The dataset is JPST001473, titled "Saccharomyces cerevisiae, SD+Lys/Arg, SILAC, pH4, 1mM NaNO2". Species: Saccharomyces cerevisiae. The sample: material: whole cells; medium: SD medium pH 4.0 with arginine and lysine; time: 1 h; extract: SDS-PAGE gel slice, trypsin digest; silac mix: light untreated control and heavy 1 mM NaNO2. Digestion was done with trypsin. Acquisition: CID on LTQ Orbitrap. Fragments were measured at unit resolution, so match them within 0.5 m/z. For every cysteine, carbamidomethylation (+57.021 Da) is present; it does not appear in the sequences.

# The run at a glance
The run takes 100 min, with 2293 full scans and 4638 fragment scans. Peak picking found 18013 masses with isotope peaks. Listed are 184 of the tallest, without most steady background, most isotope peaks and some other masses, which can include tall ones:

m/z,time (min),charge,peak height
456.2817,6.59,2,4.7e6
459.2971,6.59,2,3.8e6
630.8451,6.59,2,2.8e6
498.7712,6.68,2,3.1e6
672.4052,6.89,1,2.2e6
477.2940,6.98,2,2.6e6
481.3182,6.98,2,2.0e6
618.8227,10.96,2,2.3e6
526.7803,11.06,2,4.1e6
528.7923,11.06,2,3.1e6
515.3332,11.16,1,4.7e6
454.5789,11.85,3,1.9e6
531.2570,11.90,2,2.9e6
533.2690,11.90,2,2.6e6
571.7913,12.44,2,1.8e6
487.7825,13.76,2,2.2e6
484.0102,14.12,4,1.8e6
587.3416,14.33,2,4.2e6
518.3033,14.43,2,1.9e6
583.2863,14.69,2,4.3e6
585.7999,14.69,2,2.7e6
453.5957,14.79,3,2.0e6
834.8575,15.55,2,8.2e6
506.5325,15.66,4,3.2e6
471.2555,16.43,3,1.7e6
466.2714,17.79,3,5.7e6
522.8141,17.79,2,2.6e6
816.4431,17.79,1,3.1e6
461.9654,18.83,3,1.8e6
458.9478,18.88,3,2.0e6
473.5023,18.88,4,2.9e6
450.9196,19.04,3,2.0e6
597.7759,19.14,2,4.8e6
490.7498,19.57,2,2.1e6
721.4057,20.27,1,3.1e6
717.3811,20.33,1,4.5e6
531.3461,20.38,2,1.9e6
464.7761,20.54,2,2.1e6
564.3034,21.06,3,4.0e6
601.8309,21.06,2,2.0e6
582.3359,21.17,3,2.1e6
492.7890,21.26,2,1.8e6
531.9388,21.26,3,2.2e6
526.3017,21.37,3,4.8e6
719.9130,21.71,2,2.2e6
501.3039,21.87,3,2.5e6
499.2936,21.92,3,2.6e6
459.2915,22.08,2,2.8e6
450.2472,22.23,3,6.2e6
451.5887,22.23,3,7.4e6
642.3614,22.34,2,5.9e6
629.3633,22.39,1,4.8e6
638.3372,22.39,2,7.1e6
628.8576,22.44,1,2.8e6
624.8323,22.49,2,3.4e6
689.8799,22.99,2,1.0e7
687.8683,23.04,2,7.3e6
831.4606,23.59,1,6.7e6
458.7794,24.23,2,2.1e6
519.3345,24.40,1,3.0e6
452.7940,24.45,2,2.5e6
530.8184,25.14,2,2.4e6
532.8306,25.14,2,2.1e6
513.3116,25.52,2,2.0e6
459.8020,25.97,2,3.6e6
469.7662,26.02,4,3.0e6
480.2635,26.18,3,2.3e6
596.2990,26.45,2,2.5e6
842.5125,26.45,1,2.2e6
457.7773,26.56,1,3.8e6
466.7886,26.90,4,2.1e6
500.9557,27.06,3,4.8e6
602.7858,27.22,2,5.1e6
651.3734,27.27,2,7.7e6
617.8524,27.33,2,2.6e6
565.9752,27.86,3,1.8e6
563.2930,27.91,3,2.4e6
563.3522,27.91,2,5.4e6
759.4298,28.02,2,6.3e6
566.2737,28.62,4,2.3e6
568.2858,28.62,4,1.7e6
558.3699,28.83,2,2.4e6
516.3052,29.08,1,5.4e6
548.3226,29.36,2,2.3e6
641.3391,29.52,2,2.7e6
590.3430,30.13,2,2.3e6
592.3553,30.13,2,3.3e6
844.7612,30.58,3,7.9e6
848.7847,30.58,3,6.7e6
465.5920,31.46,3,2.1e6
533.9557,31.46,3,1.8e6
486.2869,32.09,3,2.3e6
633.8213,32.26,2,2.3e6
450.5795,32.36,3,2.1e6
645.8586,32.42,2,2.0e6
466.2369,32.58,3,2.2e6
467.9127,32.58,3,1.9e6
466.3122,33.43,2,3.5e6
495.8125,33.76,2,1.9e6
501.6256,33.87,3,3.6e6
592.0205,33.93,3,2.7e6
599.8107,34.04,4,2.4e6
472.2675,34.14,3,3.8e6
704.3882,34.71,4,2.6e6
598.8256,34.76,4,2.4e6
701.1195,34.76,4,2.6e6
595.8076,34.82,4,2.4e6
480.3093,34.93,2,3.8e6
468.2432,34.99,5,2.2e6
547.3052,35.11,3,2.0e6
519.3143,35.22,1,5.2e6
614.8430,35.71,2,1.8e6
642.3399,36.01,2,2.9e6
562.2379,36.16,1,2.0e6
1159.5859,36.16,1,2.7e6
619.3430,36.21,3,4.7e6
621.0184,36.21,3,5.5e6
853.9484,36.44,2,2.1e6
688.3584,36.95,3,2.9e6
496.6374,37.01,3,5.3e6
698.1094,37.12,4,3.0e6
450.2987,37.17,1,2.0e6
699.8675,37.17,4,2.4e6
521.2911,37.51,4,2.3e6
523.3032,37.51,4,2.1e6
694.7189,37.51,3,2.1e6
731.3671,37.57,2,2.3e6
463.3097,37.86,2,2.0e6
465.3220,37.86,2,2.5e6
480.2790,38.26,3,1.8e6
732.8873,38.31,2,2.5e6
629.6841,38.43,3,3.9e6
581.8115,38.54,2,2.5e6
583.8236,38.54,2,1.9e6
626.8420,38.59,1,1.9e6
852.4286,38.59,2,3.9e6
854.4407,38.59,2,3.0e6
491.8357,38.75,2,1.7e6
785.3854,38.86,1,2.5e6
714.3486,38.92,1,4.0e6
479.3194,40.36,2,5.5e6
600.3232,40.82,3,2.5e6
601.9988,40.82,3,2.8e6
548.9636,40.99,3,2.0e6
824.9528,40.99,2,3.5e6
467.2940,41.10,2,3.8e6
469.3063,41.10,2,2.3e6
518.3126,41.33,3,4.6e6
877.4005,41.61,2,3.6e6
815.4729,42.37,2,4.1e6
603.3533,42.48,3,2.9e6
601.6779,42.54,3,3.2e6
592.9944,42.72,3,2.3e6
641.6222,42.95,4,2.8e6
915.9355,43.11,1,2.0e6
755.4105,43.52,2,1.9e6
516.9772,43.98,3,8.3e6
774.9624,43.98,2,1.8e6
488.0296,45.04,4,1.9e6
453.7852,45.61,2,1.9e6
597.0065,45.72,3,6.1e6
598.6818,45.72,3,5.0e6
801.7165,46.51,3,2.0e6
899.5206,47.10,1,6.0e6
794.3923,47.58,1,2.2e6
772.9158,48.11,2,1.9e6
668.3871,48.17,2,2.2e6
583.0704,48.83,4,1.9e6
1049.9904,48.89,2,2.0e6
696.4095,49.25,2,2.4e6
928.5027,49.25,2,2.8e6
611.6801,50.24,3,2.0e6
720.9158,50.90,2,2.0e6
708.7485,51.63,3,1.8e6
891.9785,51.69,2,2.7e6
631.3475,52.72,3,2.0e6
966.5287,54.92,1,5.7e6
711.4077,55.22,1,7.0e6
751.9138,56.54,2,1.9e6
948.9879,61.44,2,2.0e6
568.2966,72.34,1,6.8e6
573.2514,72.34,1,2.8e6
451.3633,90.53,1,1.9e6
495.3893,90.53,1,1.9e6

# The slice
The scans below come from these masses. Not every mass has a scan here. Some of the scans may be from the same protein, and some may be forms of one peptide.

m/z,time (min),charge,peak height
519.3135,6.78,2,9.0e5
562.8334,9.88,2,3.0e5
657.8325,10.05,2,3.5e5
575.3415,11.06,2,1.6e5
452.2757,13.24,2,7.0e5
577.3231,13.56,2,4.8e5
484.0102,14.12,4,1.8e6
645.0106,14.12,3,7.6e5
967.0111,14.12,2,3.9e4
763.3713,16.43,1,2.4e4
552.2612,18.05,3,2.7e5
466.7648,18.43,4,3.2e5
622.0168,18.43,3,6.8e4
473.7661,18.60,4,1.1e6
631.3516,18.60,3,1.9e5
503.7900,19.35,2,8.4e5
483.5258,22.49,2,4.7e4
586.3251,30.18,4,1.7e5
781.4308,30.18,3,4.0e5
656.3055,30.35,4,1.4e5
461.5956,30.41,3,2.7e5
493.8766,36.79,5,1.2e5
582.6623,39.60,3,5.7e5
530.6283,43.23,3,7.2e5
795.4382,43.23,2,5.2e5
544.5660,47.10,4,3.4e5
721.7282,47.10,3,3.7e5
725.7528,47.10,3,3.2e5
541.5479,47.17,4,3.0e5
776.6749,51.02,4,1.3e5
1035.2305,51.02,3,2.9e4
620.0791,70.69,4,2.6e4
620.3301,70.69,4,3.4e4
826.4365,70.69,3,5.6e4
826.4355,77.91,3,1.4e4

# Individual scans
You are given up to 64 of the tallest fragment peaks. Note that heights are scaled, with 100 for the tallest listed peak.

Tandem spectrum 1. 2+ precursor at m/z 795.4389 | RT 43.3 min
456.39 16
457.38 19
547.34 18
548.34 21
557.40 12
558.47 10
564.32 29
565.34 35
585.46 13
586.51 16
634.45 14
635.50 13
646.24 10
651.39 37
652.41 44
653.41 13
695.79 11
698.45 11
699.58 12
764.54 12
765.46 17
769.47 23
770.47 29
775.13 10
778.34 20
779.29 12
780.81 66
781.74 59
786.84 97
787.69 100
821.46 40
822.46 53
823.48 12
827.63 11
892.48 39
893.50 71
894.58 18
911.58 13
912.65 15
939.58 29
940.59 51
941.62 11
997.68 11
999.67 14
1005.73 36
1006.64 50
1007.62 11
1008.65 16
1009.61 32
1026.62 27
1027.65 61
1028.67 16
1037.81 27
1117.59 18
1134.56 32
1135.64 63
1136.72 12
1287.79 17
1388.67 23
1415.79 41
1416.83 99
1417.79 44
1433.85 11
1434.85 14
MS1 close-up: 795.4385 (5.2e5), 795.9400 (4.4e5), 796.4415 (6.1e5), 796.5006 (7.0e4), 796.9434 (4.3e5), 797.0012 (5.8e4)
First choice: SLVREIAGLSPYER (prob. 99%)
Interpreted peaks: 564.32 (y4); 651.39 (y5); 764.54 (y6); 821.46 (y7); 892.48 (y8); 1005.73 (y9); 1134.56 (y10); 456.39 (b4); 585.46 (b5); 698.45 (b6); 769.47 (b7); 939.58 (b9); 1026.62 (b10); 1415.79 (b13); 1117.59 (y10-NH3); 1008.65 (b10-H2O); 1009.61 (b10-NH3); 557.40 (a5); 911.58 (a9); 786.84 (p-H2O++)

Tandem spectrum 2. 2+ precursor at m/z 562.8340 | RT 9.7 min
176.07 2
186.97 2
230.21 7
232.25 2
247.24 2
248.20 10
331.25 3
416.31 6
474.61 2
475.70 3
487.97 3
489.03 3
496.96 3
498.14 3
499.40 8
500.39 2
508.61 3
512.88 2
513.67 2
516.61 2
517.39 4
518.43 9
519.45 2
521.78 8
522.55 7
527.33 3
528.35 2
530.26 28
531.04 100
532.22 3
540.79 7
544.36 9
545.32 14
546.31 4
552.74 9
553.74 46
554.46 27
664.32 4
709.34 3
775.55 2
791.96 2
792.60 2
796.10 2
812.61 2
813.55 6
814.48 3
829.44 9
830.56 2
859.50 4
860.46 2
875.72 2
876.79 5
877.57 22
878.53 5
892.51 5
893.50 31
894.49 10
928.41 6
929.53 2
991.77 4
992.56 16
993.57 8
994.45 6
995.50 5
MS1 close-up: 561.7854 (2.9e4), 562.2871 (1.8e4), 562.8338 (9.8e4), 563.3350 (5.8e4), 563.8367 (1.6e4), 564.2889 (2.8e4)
First choice: K(+4.03)VTQM(+15.99)TPAPK(+4.03) (prob. 99%)
Interpreted peaks: 248.20 (y2); 416.31 (y4); 517.39 (y5); 664.32 (y6); 893.50 (y8); 992.56 (y9); 232.25 (b2); 709.34 (b6); 877.57 (b8); 230.21 (y2-H2O); 499.40 (y5-H2O); 859.50 (b8-H2O); 553.74 (p-H2O++); 878.53 (b8 isotope); 894.49 (y8 isotope); 993.57 (y9 isotope)

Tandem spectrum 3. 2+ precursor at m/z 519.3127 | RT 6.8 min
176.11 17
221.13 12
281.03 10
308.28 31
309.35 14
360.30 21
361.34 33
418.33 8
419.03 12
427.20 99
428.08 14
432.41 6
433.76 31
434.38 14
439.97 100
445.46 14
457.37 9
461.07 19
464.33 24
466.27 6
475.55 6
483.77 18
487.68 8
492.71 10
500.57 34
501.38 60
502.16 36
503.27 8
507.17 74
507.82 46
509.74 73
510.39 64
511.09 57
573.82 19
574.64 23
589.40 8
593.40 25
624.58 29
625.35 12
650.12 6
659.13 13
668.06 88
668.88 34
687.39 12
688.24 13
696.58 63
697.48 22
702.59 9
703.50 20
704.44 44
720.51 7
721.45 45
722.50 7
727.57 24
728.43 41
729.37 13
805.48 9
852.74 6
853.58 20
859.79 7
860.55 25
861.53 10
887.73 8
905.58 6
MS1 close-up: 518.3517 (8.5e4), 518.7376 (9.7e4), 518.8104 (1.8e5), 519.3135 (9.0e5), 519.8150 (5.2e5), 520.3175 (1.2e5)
First choice: ALK(+4.03)QEGAANK(+4.03) (prob. 99%)
Interpreted peaks: 464.33 (y5); 593.40 (y6); 721.45 (y7); 361.34 (y7++); 853.58 (y8); 483.77 (y9++); 445.46 (b4); 702.59 (b7); 887.73 (b9); 703.50 (y7-H2O); 427.20 (y8++ or b4-H2O); 510.39 (p-H2O++); 722.50 (y7 isotope)

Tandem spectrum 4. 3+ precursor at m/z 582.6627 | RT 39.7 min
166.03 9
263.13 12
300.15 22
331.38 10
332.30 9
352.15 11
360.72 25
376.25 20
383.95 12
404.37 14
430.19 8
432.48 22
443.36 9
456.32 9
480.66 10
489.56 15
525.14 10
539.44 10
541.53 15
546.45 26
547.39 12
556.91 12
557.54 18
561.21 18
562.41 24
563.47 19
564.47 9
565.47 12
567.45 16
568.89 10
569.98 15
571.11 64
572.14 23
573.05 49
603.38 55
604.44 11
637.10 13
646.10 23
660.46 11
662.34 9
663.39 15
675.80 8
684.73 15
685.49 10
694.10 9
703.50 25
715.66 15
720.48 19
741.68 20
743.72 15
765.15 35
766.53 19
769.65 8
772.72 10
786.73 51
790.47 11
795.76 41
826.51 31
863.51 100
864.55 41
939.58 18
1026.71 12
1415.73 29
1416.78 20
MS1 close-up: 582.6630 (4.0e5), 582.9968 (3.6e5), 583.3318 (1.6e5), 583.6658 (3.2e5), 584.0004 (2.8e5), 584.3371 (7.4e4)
Against scan 1, this peptide measures about 156.10 Da heavier. Shared peaks include scan 1's b4, b9, b10 and b13. Shifted by that mass: scan 1's y4 to 720.48 (y5 here).
First choice: SLVREIAGLSPYERR (prob. 99%)
Interpreted peaks: 331.38 (y2); 720.48 (y5); 360.72 (y5++); 404.37 (y6++); 489.56 (y8++); 525.14 (y9++); 646.10 (y11++); 300.15 (b3); 456.32 (b4); 826.51 (b8); 939.58 (b9); 1026.71 (b10); 562.41 (b11++); 1415.73 (b13); 786.73 (b14++); 376.25 (b7-H2O++); 1416.78 (b13 isotope)

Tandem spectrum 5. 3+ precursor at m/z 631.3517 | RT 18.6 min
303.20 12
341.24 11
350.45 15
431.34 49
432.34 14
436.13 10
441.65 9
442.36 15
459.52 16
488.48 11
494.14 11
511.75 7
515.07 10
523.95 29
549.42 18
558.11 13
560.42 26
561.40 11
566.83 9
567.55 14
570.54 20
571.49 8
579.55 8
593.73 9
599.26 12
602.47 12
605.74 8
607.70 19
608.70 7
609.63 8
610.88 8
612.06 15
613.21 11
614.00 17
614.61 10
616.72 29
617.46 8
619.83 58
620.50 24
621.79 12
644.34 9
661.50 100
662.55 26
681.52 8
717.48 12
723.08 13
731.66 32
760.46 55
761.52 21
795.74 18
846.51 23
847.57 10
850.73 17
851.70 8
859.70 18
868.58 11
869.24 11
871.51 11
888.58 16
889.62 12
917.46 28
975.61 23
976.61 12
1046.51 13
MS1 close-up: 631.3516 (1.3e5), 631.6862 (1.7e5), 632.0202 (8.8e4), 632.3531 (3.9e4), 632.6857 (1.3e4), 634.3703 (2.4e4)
First choice: RALTKFEASQVTEKQR (prob. 99%)
Interpreted peaks: 303.20 (y2); 431.34 (y3); 560.42 (y4); 661.50 (y5); 760.46 (y6); 888.58 (y7); 975.61 (y8); 488.48 (y8++); 523.95 (y9++); 868.58 (y15++); 341.24 (b3); 442.36 (b4); 570.54 (b5); 717.48 (b6); 846.51 (b7); 459.52 (b8++); 566.83 (b10++); 731.66 (b13++); 795.74 (b14++); 871.51 (y7-NH3); 859.70 (b15++ or y15-H2O++); 432.34 (y3 isotope); 561.40 (y4 isotope); 571.49 (b5 isotope); 662.55 (y5 isotope); 761.52 (y6 isotope); 847.57 (b7 isotope); 889.62 (y7 isotope); 976.61 (y8 isotope)

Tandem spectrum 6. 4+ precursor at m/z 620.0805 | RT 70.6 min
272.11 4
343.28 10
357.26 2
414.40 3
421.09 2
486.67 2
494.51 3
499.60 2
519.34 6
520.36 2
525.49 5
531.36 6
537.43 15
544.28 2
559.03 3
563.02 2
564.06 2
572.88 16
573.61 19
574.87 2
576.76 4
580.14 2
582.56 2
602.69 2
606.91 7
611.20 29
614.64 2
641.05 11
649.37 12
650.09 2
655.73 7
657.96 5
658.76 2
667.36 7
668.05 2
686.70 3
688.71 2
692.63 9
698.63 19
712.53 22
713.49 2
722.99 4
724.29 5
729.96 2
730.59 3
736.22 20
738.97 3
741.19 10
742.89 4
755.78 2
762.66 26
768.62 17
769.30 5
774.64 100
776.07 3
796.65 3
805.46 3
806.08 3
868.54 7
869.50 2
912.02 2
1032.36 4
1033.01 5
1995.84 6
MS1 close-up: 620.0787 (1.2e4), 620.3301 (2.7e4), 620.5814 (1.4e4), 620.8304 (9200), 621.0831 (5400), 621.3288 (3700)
First choice: GVDLEKLLEM(+15.99)STEDFVKLAPAR (prob. 99%)
Interpreted peaks: 343.28 (y3); 414.40 (y4); 573.61 (y10++); 741.19 (y13++); 494.51 (y13+++); 805.46 (y14++); 537.43 (y14+++); 698.63 (y18+++); 736.22 (y19+++); 774.64 (y20+++); 272.11 (b3); 868.54 (b8); 572.88 (b10++); 712.53 (b19+++); 796.65 (y14-H2O++); 692.63 (y18-H2O+++); 657.96 (b12-H2O++); 762.66 (b21-H2O+++); 768.62 (b21+++ or y20-H2O+++); 869.50 (b8 isotope)

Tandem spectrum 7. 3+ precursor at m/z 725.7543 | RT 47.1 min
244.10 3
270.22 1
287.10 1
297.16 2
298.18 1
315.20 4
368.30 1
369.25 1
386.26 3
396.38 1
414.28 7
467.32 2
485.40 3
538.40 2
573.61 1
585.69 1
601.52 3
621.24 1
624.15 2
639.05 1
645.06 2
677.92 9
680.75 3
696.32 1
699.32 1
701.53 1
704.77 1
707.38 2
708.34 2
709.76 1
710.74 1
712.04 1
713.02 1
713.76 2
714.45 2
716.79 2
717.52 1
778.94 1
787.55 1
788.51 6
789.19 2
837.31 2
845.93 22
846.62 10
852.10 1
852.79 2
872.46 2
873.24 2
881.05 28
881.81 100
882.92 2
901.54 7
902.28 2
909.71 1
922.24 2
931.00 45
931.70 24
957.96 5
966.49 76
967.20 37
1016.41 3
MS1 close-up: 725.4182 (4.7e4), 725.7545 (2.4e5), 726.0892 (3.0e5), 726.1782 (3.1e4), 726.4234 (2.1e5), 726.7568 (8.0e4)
First choice: SGVAVADESLTAFNDLK(+4.03)LGK(+4.03)K(+4.03) (prob. 99%)
Interpreted peaks: 624.15 (y11++); 845.93 (y15++); 881.81 (y16++); 931.00 (y17++); 966.49 (y18++); 1016.41 (y19++); 677.92 (y19+++); 244.10 (b3); 315.20 (b4); 414.28 (b5); 485.40 (b6); 922.24 (y17-H2O++); 467.32 (b6-H2O); 386.26 (a5)

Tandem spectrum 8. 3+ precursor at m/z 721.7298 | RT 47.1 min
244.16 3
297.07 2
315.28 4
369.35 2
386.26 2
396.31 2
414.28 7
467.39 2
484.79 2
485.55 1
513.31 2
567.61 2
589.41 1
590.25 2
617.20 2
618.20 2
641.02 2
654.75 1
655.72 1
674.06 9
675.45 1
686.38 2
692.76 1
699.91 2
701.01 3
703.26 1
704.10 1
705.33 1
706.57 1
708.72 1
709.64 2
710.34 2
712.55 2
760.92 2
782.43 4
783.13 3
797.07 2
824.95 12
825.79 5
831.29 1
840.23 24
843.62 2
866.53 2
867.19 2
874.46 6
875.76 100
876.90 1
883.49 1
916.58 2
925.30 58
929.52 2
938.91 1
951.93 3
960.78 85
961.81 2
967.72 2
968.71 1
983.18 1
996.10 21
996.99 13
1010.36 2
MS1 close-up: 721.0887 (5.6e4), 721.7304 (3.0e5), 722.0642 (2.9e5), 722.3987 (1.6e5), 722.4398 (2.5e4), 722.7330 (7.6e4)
Against scan 7, the neutral mass is about 12.07 Da lighter. Shared peaks include scan 7's b3 and b5. Shifted by that mass, divided by the ion's charge: scan 7's y15++ to 840.23, y16++ to 875.76, y17++ to 925.30, y18++ to 960.78, y19++ to 1010.36.
First choice: SGVAVADESLTAFNDLKLGKK (prob. 99%)
Interpreted peaks: 686.38 (y6); 782.43 (y14++); 840.23 (y15++); 875.76 (y16++); 925.30 (y17++); 960.78 (y18++); 1010.36 (y19++); 674.06 (y19+++); 244.16 (b3); 414.28 (b5); 866.53 (y16-H2O++); 396.31 (b5-H2O); 467.39 (b6-H2O); 386.26 (a5)

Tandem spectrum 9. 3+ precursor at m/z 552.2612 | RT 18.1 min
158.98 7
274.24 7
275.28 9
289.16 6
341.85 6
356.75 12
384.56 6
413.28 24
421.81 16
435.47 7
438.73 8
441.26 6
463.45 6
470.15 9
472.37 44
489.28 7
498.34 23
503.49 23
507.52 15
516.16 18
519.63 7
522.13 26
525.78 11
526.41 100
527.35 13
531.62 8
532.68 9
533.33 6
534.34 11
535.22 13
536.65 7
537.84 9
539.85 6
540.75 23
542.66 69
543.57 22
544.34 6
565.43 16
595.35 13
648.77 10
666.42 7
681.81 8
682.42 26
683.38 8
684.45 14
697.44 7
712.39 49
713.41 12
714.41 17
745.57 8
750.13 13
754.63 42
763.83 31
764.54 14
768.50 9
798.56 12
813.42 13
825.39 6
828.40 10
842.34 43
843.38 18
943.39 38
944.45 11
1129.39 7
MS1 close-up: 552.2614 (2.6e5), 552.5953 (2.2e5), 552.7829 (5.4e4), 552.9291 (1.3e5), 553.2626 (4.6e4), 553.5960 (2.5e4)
First choice: RGAAGIWTCSCCKK (prob. 99%)
Interpreted peaks: 275.28 (y2); 435.47 (y3); 595.35 (y4); 682.42 (y5); 341.85 (y5++); 842.34 (y6); 421.81 (y6++); 943.39 (y7); 472.37 (y7++); 1129.39 (y8); 565.43 (y8++); 750.13 (y13++); 413.28 (b5); 526.41 (b6); 712.39 (b7); 356.75 (b7++); 813.42 (b8); 754.63 (b13++); 825.39 (y6-NH3); 463.45 (y7-H2O++); 681.81 (b12-H2O++); 498.34 (a6); 158.98 (imm(W)); 527.35 (b6 isotope); 683.38 (y5 isotope); 713.41 (b7 isotope); 843.38 (y6 isotope); 944.45 (y7 isotope)

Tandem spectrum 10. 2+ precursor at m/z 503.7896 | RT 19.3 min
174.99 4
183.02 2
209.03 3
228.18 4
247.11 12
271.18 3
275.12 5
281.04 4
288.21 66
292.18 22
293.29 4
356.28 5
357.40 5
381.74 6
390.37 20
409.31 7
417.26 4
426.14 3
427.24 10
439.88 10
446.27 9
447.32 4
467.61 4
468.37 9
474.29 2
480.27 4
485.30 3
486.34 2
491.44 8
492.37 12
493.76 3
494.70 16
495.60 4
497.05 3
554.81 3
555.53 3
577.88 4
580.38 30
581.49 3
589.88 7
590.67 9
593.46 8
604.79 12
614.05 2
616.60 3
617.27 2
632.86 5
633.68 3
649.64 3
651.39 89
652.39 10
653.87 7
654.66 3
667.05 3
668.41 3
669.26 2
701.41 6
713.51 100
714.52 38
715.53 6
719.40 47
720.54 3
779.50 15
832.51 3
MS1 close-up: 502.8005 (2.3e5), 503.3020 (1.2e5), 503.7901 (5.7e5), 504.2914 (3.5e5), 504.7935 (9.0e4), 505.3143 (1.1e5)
First choice: AGVKAYELR (prob. 99%)
Interpreted peaks: 288.21 (y2); 417.26 (y3); 580.38 (y4); 651.39 (y5); 779.50 (y6); 390.37 (y6++); 439.88 (y7++); 468.37 (y8++); 228.18 (b3); 356.28 (b4); 427.24 (b5); 719.40 (b7); 832.51 (b8); 271.18 (y2-NH3); 409.31 (b5-H2O); 701.41 (b7-H2O); 494.70 (p-H2O++); 581.49 (y4 isotope); 652.39 (y5 isotope); 720.54 (b7 isotope)

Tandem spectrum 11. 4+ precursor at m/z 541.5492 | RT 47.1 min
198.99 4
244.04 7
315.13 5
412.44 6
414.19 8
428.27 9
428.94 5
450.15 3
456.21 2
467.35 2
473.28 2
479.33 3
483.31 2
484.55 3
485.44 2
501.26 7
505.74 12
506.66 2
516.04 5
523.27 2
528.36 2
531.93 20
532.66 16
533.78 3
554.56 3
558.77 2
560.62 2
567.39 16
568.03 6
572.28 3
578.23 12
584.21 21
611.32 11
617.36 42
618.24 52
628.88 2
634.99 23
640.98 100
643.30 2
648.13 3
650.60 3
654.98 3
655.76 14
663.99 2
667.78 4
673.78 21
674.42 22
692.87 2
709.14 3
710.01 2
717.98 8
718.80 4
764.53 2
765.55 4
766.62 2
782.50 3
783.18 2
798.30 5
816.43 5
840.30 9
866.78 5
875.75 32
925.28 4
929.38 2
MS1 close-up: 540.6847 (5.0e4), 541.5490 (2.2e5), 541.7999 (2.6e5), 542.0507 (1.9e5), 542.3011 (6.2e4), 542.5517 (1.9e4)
Same neutral mass as scan 8, in a different charge state and at about the same time. Shared peaks include that scan's b3, b5, y14++, y15++ and y16++.
First choice: SGVAVADESLTAFNDLKLGKK (prob. 99%)
Interpreted peaks: 531.93 (y9++); 567.39 (y10++); 618.24 (y11++); 674.42 (y12++); 717.98 (y13++); 782.50 (y14++); 840.30 (y15++); 875.75 (y16++); 584.21 (y16+++); 617.36 (y17+++); 640.98 (y18+++); 244.04 (b3); 315.13 (b4); 414.19 (b5); 816.43 (b9); 929.38 (b10); 428.27 (y4-NH3)

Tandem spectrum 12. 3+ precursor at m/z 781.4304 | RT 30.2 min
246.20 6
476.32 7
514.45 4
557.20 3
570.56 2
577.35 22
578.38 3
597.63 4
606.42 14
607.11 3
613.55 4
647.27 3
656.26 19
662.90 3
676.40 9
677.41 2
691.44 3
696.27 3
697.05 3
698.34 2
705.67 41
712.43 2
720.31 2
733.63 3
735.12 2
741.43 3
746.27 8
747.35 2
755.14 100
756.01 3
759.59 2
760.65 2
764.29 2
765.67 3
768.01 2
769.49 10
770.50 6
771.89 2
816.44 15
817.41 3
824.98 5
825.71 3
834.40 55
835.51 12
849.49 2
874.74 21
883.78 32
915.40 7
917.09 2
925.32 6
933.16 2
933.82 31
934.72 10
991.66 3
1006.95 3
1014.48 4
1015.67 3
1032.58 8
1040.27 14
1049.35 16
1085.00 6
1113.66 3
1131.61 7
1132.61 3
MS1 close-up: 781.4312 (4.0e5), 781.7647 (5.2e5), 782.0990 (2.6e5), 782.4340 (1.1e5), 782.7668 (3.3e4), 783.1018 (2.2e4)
First choice: ALKQEGAANKTVVVVGTVTDDAR (prob. 99%)
Interpreted peaks: 246.20 (y2); 476.32 (y4); 577.35 (y5); 676.40 (y6); 834.40 (y8); 1032.58 (y10); 1131.61 (y11); 769.49 (b8); 606.42 (b12++); 656.26 (b13++); 705.67 (b14++); 755.14 (b15++); 883.78 (b18++); 933.82 (b19++); 991.66 (b20++); 1049.35 (b21++); 816.44 (y8-H2O); 1113.66 (y11-H2O); 746.27 (b15-H2O++); 874.74 (b18-H2O++); 1040.27 (b21-H2O++); 578.38 (y5 isotope); 677.41 (y6 isotope); 770.50 (b8 isotope); 835.51 (y8 isotope); 1132.61 (y11 isotope)

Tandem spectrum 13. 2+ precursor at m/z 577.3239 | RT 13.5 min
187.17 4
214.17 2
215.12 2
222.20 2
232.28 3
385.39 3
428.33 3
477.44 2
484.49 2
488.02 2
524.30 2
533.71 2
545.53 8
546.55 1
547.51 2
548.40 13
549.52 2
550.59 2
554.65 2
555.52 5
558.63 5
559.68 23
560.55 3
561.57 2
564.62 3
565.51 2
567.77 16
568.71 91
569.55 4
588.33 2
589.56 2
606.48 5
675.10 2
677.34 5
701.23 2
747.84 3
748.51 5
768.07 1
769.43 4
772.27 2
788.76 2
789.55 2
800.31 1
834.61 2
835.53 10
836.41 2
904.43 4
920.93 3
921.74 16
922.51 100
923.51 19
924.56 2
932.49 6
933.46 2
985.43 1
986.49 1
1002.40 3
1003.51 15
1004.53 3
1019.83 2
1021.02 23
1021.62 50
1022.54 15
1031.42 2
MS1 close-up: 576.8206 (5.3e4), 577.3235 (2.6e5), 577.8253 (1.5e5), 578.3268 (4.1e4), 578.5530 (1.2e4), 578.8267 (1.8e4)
First choice: K(+4.03)VSSAEYYAK(+4.03) (prob. 99%)
Interpreted peaks: 222.20 (y2); 385.39 (y3); 548.40 (y4); 677.34 (y5); 748.51 (y6); 835.53 (y7); 922.51 (y8); 1021.62 (y9); 232.28 (b2); 606.48 (b6); 769.43 (b7); 932.49 (b8); 1003.51 (b9); 214.17 (b2-H2O); 568.71 (p-H2O++); 549.52 (y4 isotope); 836.41 (y7 isotope); 923.51 (y8 isotope); 933.46 (b8 isotope); 1022.54 (y9 isotope)

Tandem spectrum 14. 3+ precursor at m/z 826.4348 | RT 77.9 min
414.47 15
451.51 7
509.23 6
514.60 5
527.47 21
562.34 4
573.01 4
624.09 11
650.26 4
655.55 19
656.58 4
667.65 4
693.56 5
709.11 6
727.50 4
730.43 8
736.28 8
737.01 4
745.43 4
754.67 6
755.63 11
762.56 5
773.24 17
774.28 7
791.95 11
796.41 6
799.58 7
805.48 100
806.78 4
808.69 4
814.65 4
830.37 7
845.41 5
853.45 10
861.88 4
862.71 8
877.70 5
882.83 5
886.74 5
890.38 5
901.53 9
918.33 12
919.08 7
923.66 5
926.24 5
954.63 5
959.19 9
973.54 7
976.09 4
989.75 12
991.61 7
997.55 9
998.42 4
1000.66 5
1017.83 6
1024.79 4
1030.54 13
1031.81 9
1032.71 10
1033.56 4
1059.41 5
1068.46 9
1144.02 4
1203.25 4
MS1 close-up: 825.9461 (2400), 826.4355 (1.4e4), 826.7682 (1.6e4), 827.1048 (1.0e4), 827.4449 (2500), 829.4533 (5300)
First choice: GVDLEKLLEM(+15.99)STEDFVKLAPAR (prob. 90%)
Interpreted peaks: 414.47 (y4); 527.47 (y5); 655.55 (y6); 754.67 (y7); 901.53 (y8); 624.09 (y11++); 805.48 (y14++); 755.63 (b7); 997.55 (b9); 862.71 (b15++); 976.09 (b17++); 1032.71 (b18++); 1068.46 (b19++); 656.58 (y6 isotope); 998.42 (b9 isotope)

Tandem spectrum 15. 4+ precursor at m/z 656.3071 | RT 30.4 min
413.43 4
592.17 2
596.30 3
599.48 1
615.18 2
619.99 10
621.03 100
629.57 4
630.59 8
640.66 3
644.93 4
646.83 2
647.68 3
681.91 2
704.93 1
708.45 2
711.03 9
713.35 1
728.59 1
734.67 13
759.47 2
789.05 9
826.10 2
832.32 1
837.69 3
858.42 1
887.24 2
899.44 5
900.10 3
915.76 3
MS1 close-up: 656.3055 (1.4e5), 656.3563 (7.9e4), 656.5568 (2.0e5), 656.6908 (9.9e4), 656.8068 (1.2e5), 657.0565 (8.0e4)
First choice: unassigned

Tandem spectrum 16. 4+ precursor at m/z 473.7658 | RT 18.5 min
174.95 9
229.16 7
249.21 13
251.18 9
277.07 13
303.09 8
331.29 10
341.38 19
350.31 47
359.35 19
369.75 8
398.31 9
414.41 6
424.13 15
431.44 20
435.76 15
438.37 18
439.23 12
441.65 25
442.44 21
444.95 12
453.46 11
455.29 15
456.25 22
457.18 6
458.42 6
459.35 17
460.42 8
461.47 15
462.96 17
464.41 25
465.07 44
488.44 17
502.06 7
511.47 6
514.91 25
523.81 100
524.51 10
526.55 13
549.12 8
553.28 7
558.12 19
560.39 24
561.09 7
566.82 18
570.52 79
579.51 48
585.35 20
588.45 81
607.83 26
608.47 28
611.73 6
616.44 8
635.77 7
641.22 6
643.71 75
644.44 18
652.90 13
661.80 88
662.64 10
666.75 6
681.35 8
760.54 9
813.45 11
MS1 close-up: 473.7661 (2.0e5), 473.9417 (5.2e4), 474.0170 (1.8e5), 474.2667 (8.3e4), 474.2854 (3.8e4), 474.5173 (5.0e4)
The same neutral mass as scan 5, in a different charge state and at about the same time. Recurring here: that scan's b3, b5, b8++, y3, y4, y6, y8++ and y9++.
First choice: RALTKFEASQVTEKQR (prob. 99%)
Interpreted peaks: 431.44 (y3); 560.39 (y4); 331.29 (y5++); 760.54 (y6); 488.44 (y8++); 523.81 (y9++); 588.45 (y10++); 661.80 (y11++); 341.38 (b3); 570.52 (b5); 359.35 (b6++); 424.13 (b7++); 459.35 (b8++); 616.44 (b11++); 644.44 (y5-NH3); 558.12 (b10-H2O++); 579.51 (y15+++ or y10-H2O++)

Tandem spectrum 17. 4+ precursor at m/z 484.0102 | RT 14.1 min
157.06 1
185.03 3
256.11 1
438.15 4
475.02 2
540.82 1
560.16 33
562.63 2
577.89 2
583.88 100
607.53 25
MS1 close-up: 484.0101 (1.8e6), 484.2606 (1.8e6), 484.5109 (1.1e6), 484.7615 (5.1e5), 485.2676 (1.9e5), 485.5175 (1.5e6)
First choice: LAAPENEKPAPVRTHM(+15.99)R (prob. 85%)
Interpreted peaks: 560.16 (y4); 583.88 (y15+++); 607.53 (y16+++); 185.03 (b2); 256.11 (b3)

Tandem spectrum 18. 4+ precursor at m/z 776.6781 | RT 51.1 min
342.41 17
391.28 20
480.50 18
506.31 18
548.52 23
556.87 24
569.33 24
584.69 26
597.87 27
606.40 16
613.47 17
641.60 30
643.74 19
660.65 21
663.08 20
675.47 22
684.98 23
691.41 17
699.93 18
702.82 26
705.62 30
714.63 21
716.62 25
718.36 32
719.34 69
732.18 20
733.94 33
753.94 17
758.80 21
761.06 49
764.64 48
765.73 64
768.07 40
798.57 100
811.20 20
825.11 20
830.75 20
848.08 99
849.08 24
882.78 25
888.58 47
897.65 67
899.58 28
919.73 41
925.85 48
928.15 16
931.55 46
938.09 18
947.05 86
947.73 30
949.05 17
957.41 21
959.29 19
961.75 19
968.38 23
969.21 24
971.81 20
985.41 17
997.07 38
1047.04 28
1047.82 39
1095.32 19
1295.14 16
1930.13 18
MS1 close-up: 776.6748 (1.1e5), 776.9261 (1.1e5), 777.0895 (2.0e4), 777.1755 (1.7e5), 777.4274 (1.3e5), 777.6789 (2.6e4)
First choice: ALKQEGAANKTVVVVGTVTDDARIFEFPK (prob. 90%)
Interpreted peaks: 391.28 (y3); 719.34 (y12++); 798.57 (y14++); 848.08 (y15++); 897.65 (y16++); 947.05 (y17++); 1047.04 (y19++); 931.55 (y26+++); 506.31 (b10++); 556.87 (b11++); 606.40 (b12++); 705.62 (b14++); 699.93 (b21+++); 938.09 (y17-H2O++); 825.11 (b17-H2O++); 888.58 (y25+++ or y16-H2O++)

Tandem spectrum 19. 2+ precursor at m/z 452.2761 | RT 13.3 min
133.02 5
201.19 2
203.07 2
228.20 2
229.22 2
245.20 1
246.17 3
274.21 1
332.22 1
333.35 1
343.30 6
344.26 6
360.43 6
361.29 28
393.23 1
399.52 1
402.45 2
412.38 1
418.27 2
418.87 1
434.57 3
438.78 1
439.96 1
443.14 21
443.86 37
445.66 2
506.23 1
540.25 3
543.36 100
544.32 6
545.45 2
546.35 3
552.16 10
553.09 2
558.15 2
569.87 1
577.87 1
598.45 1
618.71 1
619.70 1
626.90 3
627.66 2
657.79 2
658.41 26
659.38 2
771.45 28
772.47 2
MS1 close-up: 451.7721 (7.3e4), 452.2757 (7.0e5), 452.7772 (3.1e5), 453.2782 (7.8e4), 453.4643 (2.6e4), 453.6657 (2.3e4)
First choice: MILSGRVK (prob. 80%)
Interpreted peaks: 246.17 (y2); 546.35 (y5); 658.41 (b6); 443.14 (p-H2O++)

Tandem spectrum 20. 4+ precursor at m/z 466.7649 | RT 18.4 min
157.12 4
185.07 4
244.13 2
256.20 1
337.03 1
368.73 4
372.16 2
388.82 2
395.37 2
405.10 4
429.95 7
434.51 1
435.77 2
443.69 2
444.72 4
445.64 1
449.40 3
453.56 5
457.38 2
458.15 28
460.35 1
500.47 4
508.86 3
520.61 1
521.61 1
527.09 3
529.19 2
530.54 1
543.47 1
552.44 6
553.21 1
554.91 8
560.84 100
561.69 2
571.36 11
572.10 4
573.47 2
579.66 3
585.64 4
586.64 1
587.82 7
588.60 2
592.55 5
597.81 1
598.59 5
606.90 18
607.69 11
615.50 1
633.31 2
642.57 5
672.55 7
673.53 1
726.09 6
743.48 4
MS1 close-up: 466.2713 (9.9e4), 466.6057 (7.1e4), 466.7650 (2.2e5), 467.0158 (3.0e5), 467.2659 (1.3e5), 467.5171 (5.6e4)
First choice: ALTKFEASQVTEKQRK (prob. 99%)
Interpreted peaks: 508.86 (y8++); 552.44 (y9++); 587.82 (y10++); 726.09 (y12++); 560.84 (y14+++); 185.07 (b2); 743.48 (b7-H2O); 157.12 (a2)

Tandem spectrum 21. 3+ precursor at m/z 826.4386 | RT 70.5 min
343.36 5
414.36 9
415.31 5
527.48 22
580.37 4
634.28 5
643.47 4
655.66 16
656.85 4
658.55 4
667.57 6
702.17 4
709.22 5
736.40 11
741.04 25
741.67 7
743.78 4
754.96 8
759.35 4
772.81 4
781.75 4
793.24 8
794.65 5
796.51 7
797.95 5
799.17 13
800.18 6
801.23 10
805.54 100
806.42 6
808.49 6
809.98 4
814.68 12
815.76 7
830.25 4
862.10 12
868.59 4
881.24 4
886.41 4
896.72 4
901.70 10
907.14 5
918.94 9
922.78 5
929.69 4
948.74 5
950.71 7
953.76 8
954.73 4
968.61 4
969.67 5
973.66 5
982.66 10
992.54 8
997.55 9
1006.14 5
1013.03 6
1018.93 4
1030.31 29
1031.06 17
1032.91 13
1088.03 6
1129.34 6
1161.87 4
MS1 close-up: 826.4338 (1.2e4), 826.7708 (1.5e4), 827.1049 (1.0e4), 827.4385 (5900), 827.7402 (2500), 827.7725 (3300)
Same neutral mass as scan 6, in a different charge state and at about the same time. The peaks in common include that scan's b8, y3, y4, y13++, y14++ and y19+++.
First choice: GVDLEKLLEM(+15.99)STEDFVKLAPAR (prob. 99%)
Interpreted peaks: 343.36 (y3); 414.36 (y4); 527.48 (y5); 901.70 (y8); 741.04 (y13++); 805.54 (y14++); 862.10 (y15++); 918.94 (y16++); 982.66 (y17++); 736.40 (y19+++); 868.59 (b8); 997.55 (b9); 1032.91 (b18++); 655.66 (y6 or y17+++)

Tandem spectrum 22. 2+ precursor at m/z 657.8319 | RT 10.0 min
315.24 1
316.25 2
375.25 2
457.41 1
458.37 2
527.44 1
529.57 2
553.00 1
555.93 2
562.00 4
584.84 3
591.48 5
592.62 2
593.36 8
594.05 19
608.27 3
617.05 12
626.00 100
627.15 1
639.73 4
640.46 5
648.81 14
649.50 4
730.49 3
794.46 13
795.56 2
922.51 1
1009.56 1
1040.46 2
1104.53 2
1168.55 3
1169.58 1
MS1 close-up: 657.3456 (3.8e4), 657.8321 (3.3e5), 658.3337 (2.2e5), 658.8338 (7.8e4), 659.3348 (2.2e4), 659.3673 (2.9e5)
First choice: GM(+15.99)TSKPAGFM(+15.99)KK (prob. 98%)
Interpreted peaks: 794.46 (y7); 555.93 (y10++); 1040.46 (b10); 1168.55 (b11); 584.84 (b11++); 608.27 (y5-H2O); 648.81 (p-H2O++); 795.56 (y7 isotope); 1169.58 (b11 isotope)

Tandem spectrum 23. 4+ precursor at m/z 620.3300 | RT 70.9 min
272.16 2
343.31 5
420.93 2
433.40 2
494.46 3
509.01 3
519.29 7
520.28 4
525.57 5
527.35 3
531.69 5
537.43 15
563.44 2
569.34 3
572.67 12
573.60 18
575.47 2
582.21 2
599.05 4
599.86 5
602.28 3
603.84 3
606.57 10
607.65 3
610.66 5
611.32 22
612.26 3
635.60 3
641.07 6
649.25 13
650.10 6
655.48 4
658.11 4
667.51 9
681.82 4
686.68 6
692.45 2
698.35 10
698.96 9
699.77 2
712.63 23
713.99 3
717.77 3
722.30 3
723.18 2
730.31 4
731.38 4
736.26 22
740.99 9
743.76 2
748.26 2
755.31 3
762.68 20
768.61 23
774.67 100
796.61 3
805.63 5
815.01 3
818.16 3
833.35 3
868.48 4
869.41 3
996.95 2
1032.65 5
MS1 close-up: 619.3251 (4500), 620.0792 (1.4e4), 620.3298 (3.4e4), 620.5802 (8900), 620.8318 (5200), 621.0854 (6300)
First choice: GVDLEKLLEM(+15.99)STEDFVKLAPAR picked at isotope +1 (prob. 99%)
Interpreted peaks: 343.31 (y3); 527.35 (y5); 573.60 (y10++); 667.51 (y12++); 740.99 (y13++); 537.43 (y14+++); 698.35 (y18+++); 736.26 (y19+++); 774.67 (y20+++); 272.16 (b3); 755.31 (b7); 868.48 (b8); 572.67 (b10++); 1032.65 (b18++); 712.63 (b19+++); 768.61 (b21+++ or y20-H2O+++)

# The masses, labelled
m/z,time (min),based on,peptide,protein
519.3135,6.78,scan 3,ALK(+4.03)QEGAANK(+4.03),RPL18B
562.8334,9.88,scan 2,K(+4.03)VTQM(+15.99)TPAPK(+4.03),RPL36B
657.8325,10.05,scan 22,GM(+15.99)TSKPAGFM(+15.99)KK,RPS15
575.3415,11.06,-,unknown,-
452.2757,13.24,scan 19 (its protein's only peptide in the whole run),MILSGRVK (uncertain),"YSC84, if the peptide is right (rests on one peptide)"
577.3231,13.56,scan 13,K(+4.03)VSSAEYYAK(+4.03),RPL16A
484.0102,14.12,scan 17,LAAPENEKPAPVRTHM(+15.99)R,RPS15
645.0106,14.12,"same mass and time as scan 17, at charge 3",LAAPENEKPAPVRTHM(+15.99)R,RPS15
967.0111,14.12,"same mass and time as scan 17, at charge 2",LAAPENEKPAPVRTHM(+15.99)R,RPS15
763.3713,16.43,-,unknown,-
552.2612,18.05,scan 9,RGAAGIWTCSCCKK,RPL43A
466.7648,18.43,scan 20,ALTKFEASQVTEKQRK,RPL35A
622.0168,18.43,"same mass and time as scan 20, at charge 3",ALTKFEASQVTEKQRK,RPL35A
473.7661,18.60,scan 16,RALTKFEASQVTEKQR,RPL35A
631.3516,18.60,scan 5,RALTKFEASQVTEKQR,RPL35A
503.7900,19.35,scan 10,AGVKAYELR,RPL35A
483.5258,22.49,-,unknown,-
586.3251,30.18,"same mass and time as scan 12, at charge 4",ALKQEGAANKTVVVVGTVTDDAR,RPL18B
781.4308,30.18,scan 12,ALKQEGAANKTVVVVGTVTDDAR,RPL18B
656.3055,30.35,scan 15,unknown,-
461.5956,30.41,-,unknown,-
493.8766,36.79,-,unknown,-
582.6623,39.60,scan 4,SLVREIAGLSPYERR,RPL36B (or a close relative)
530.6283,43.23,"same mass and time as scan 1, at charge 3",SLVREIAGLSPYER,RPL36B (or a close relative)
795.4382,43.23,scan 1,SLVREIAGLSPYER,RPL36B (or a close relative)
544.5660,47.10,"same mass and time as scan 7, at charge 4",SGVAVADESLTAFNDLK(+4.03)LGK(+4.03)K(+4.03),COF1
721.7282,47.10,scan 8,SGVAVADESLTAFNDLKLGKK,COF1
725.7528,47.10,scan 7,SGVAVADESLTAFNDLK(+4.03)LGK(+4.03)K(+4.03),COF1
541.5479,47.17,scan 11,SGVAVADESLTAFNDLKLGKK,COF1
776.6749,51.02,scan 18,ALKQEGAANKTVVVVGTVTDDARIFEFPK,RPL18B
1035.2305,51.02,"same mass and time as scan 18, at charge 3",ALKQEGAANKTVVVVGTVTDDARIFEFPK,RPL18B
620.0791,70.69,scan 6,GVDLEKLLEM(+15.99)STEDFVKLAPAR,RPS15
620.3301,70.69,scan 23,GVDLEKLLEM(+15.99)STEDFVKLAPAR picked at isotope +1,RPS15
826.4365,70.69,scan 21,GVDLEKLLEM(+15.99)STEDFVKLAPAR,RPS15
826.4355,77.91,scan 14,GVDLEKLLEM(+15.99)STEDFVKLAPAR,RPS15

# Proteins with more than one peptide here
- Scans 1, 2 and 4: 3 peptides of Large ribosomal subunit protein eL36B (RPL36B, O14455). These scans cover residues 16-25 and 42-56 of its 100 residues. 2 of the peptides could also come from a close relative.
- Scans 3, 12 and 18: 3 peptides of Large ribosomal subunit protein eL18B (RPL18B, P0CX50). These scans cover residues 70-98 of its 186 residues.
- Scans 5, 10, 16 and 20: 3 peptides of Large ribosomal subunit protein uL29A (RPL35A, P0CX84). These scans cover residues 2-10 and 90-106 of its 120 residues.
- Scans 6, 14, 17, 21, 22 and 23: 3 peptides of Small ribosomal subunit protein uS19 (RPS15, Q01855). These scans cover residues 19-40, 48-59 and 65-81 of its 142 residues.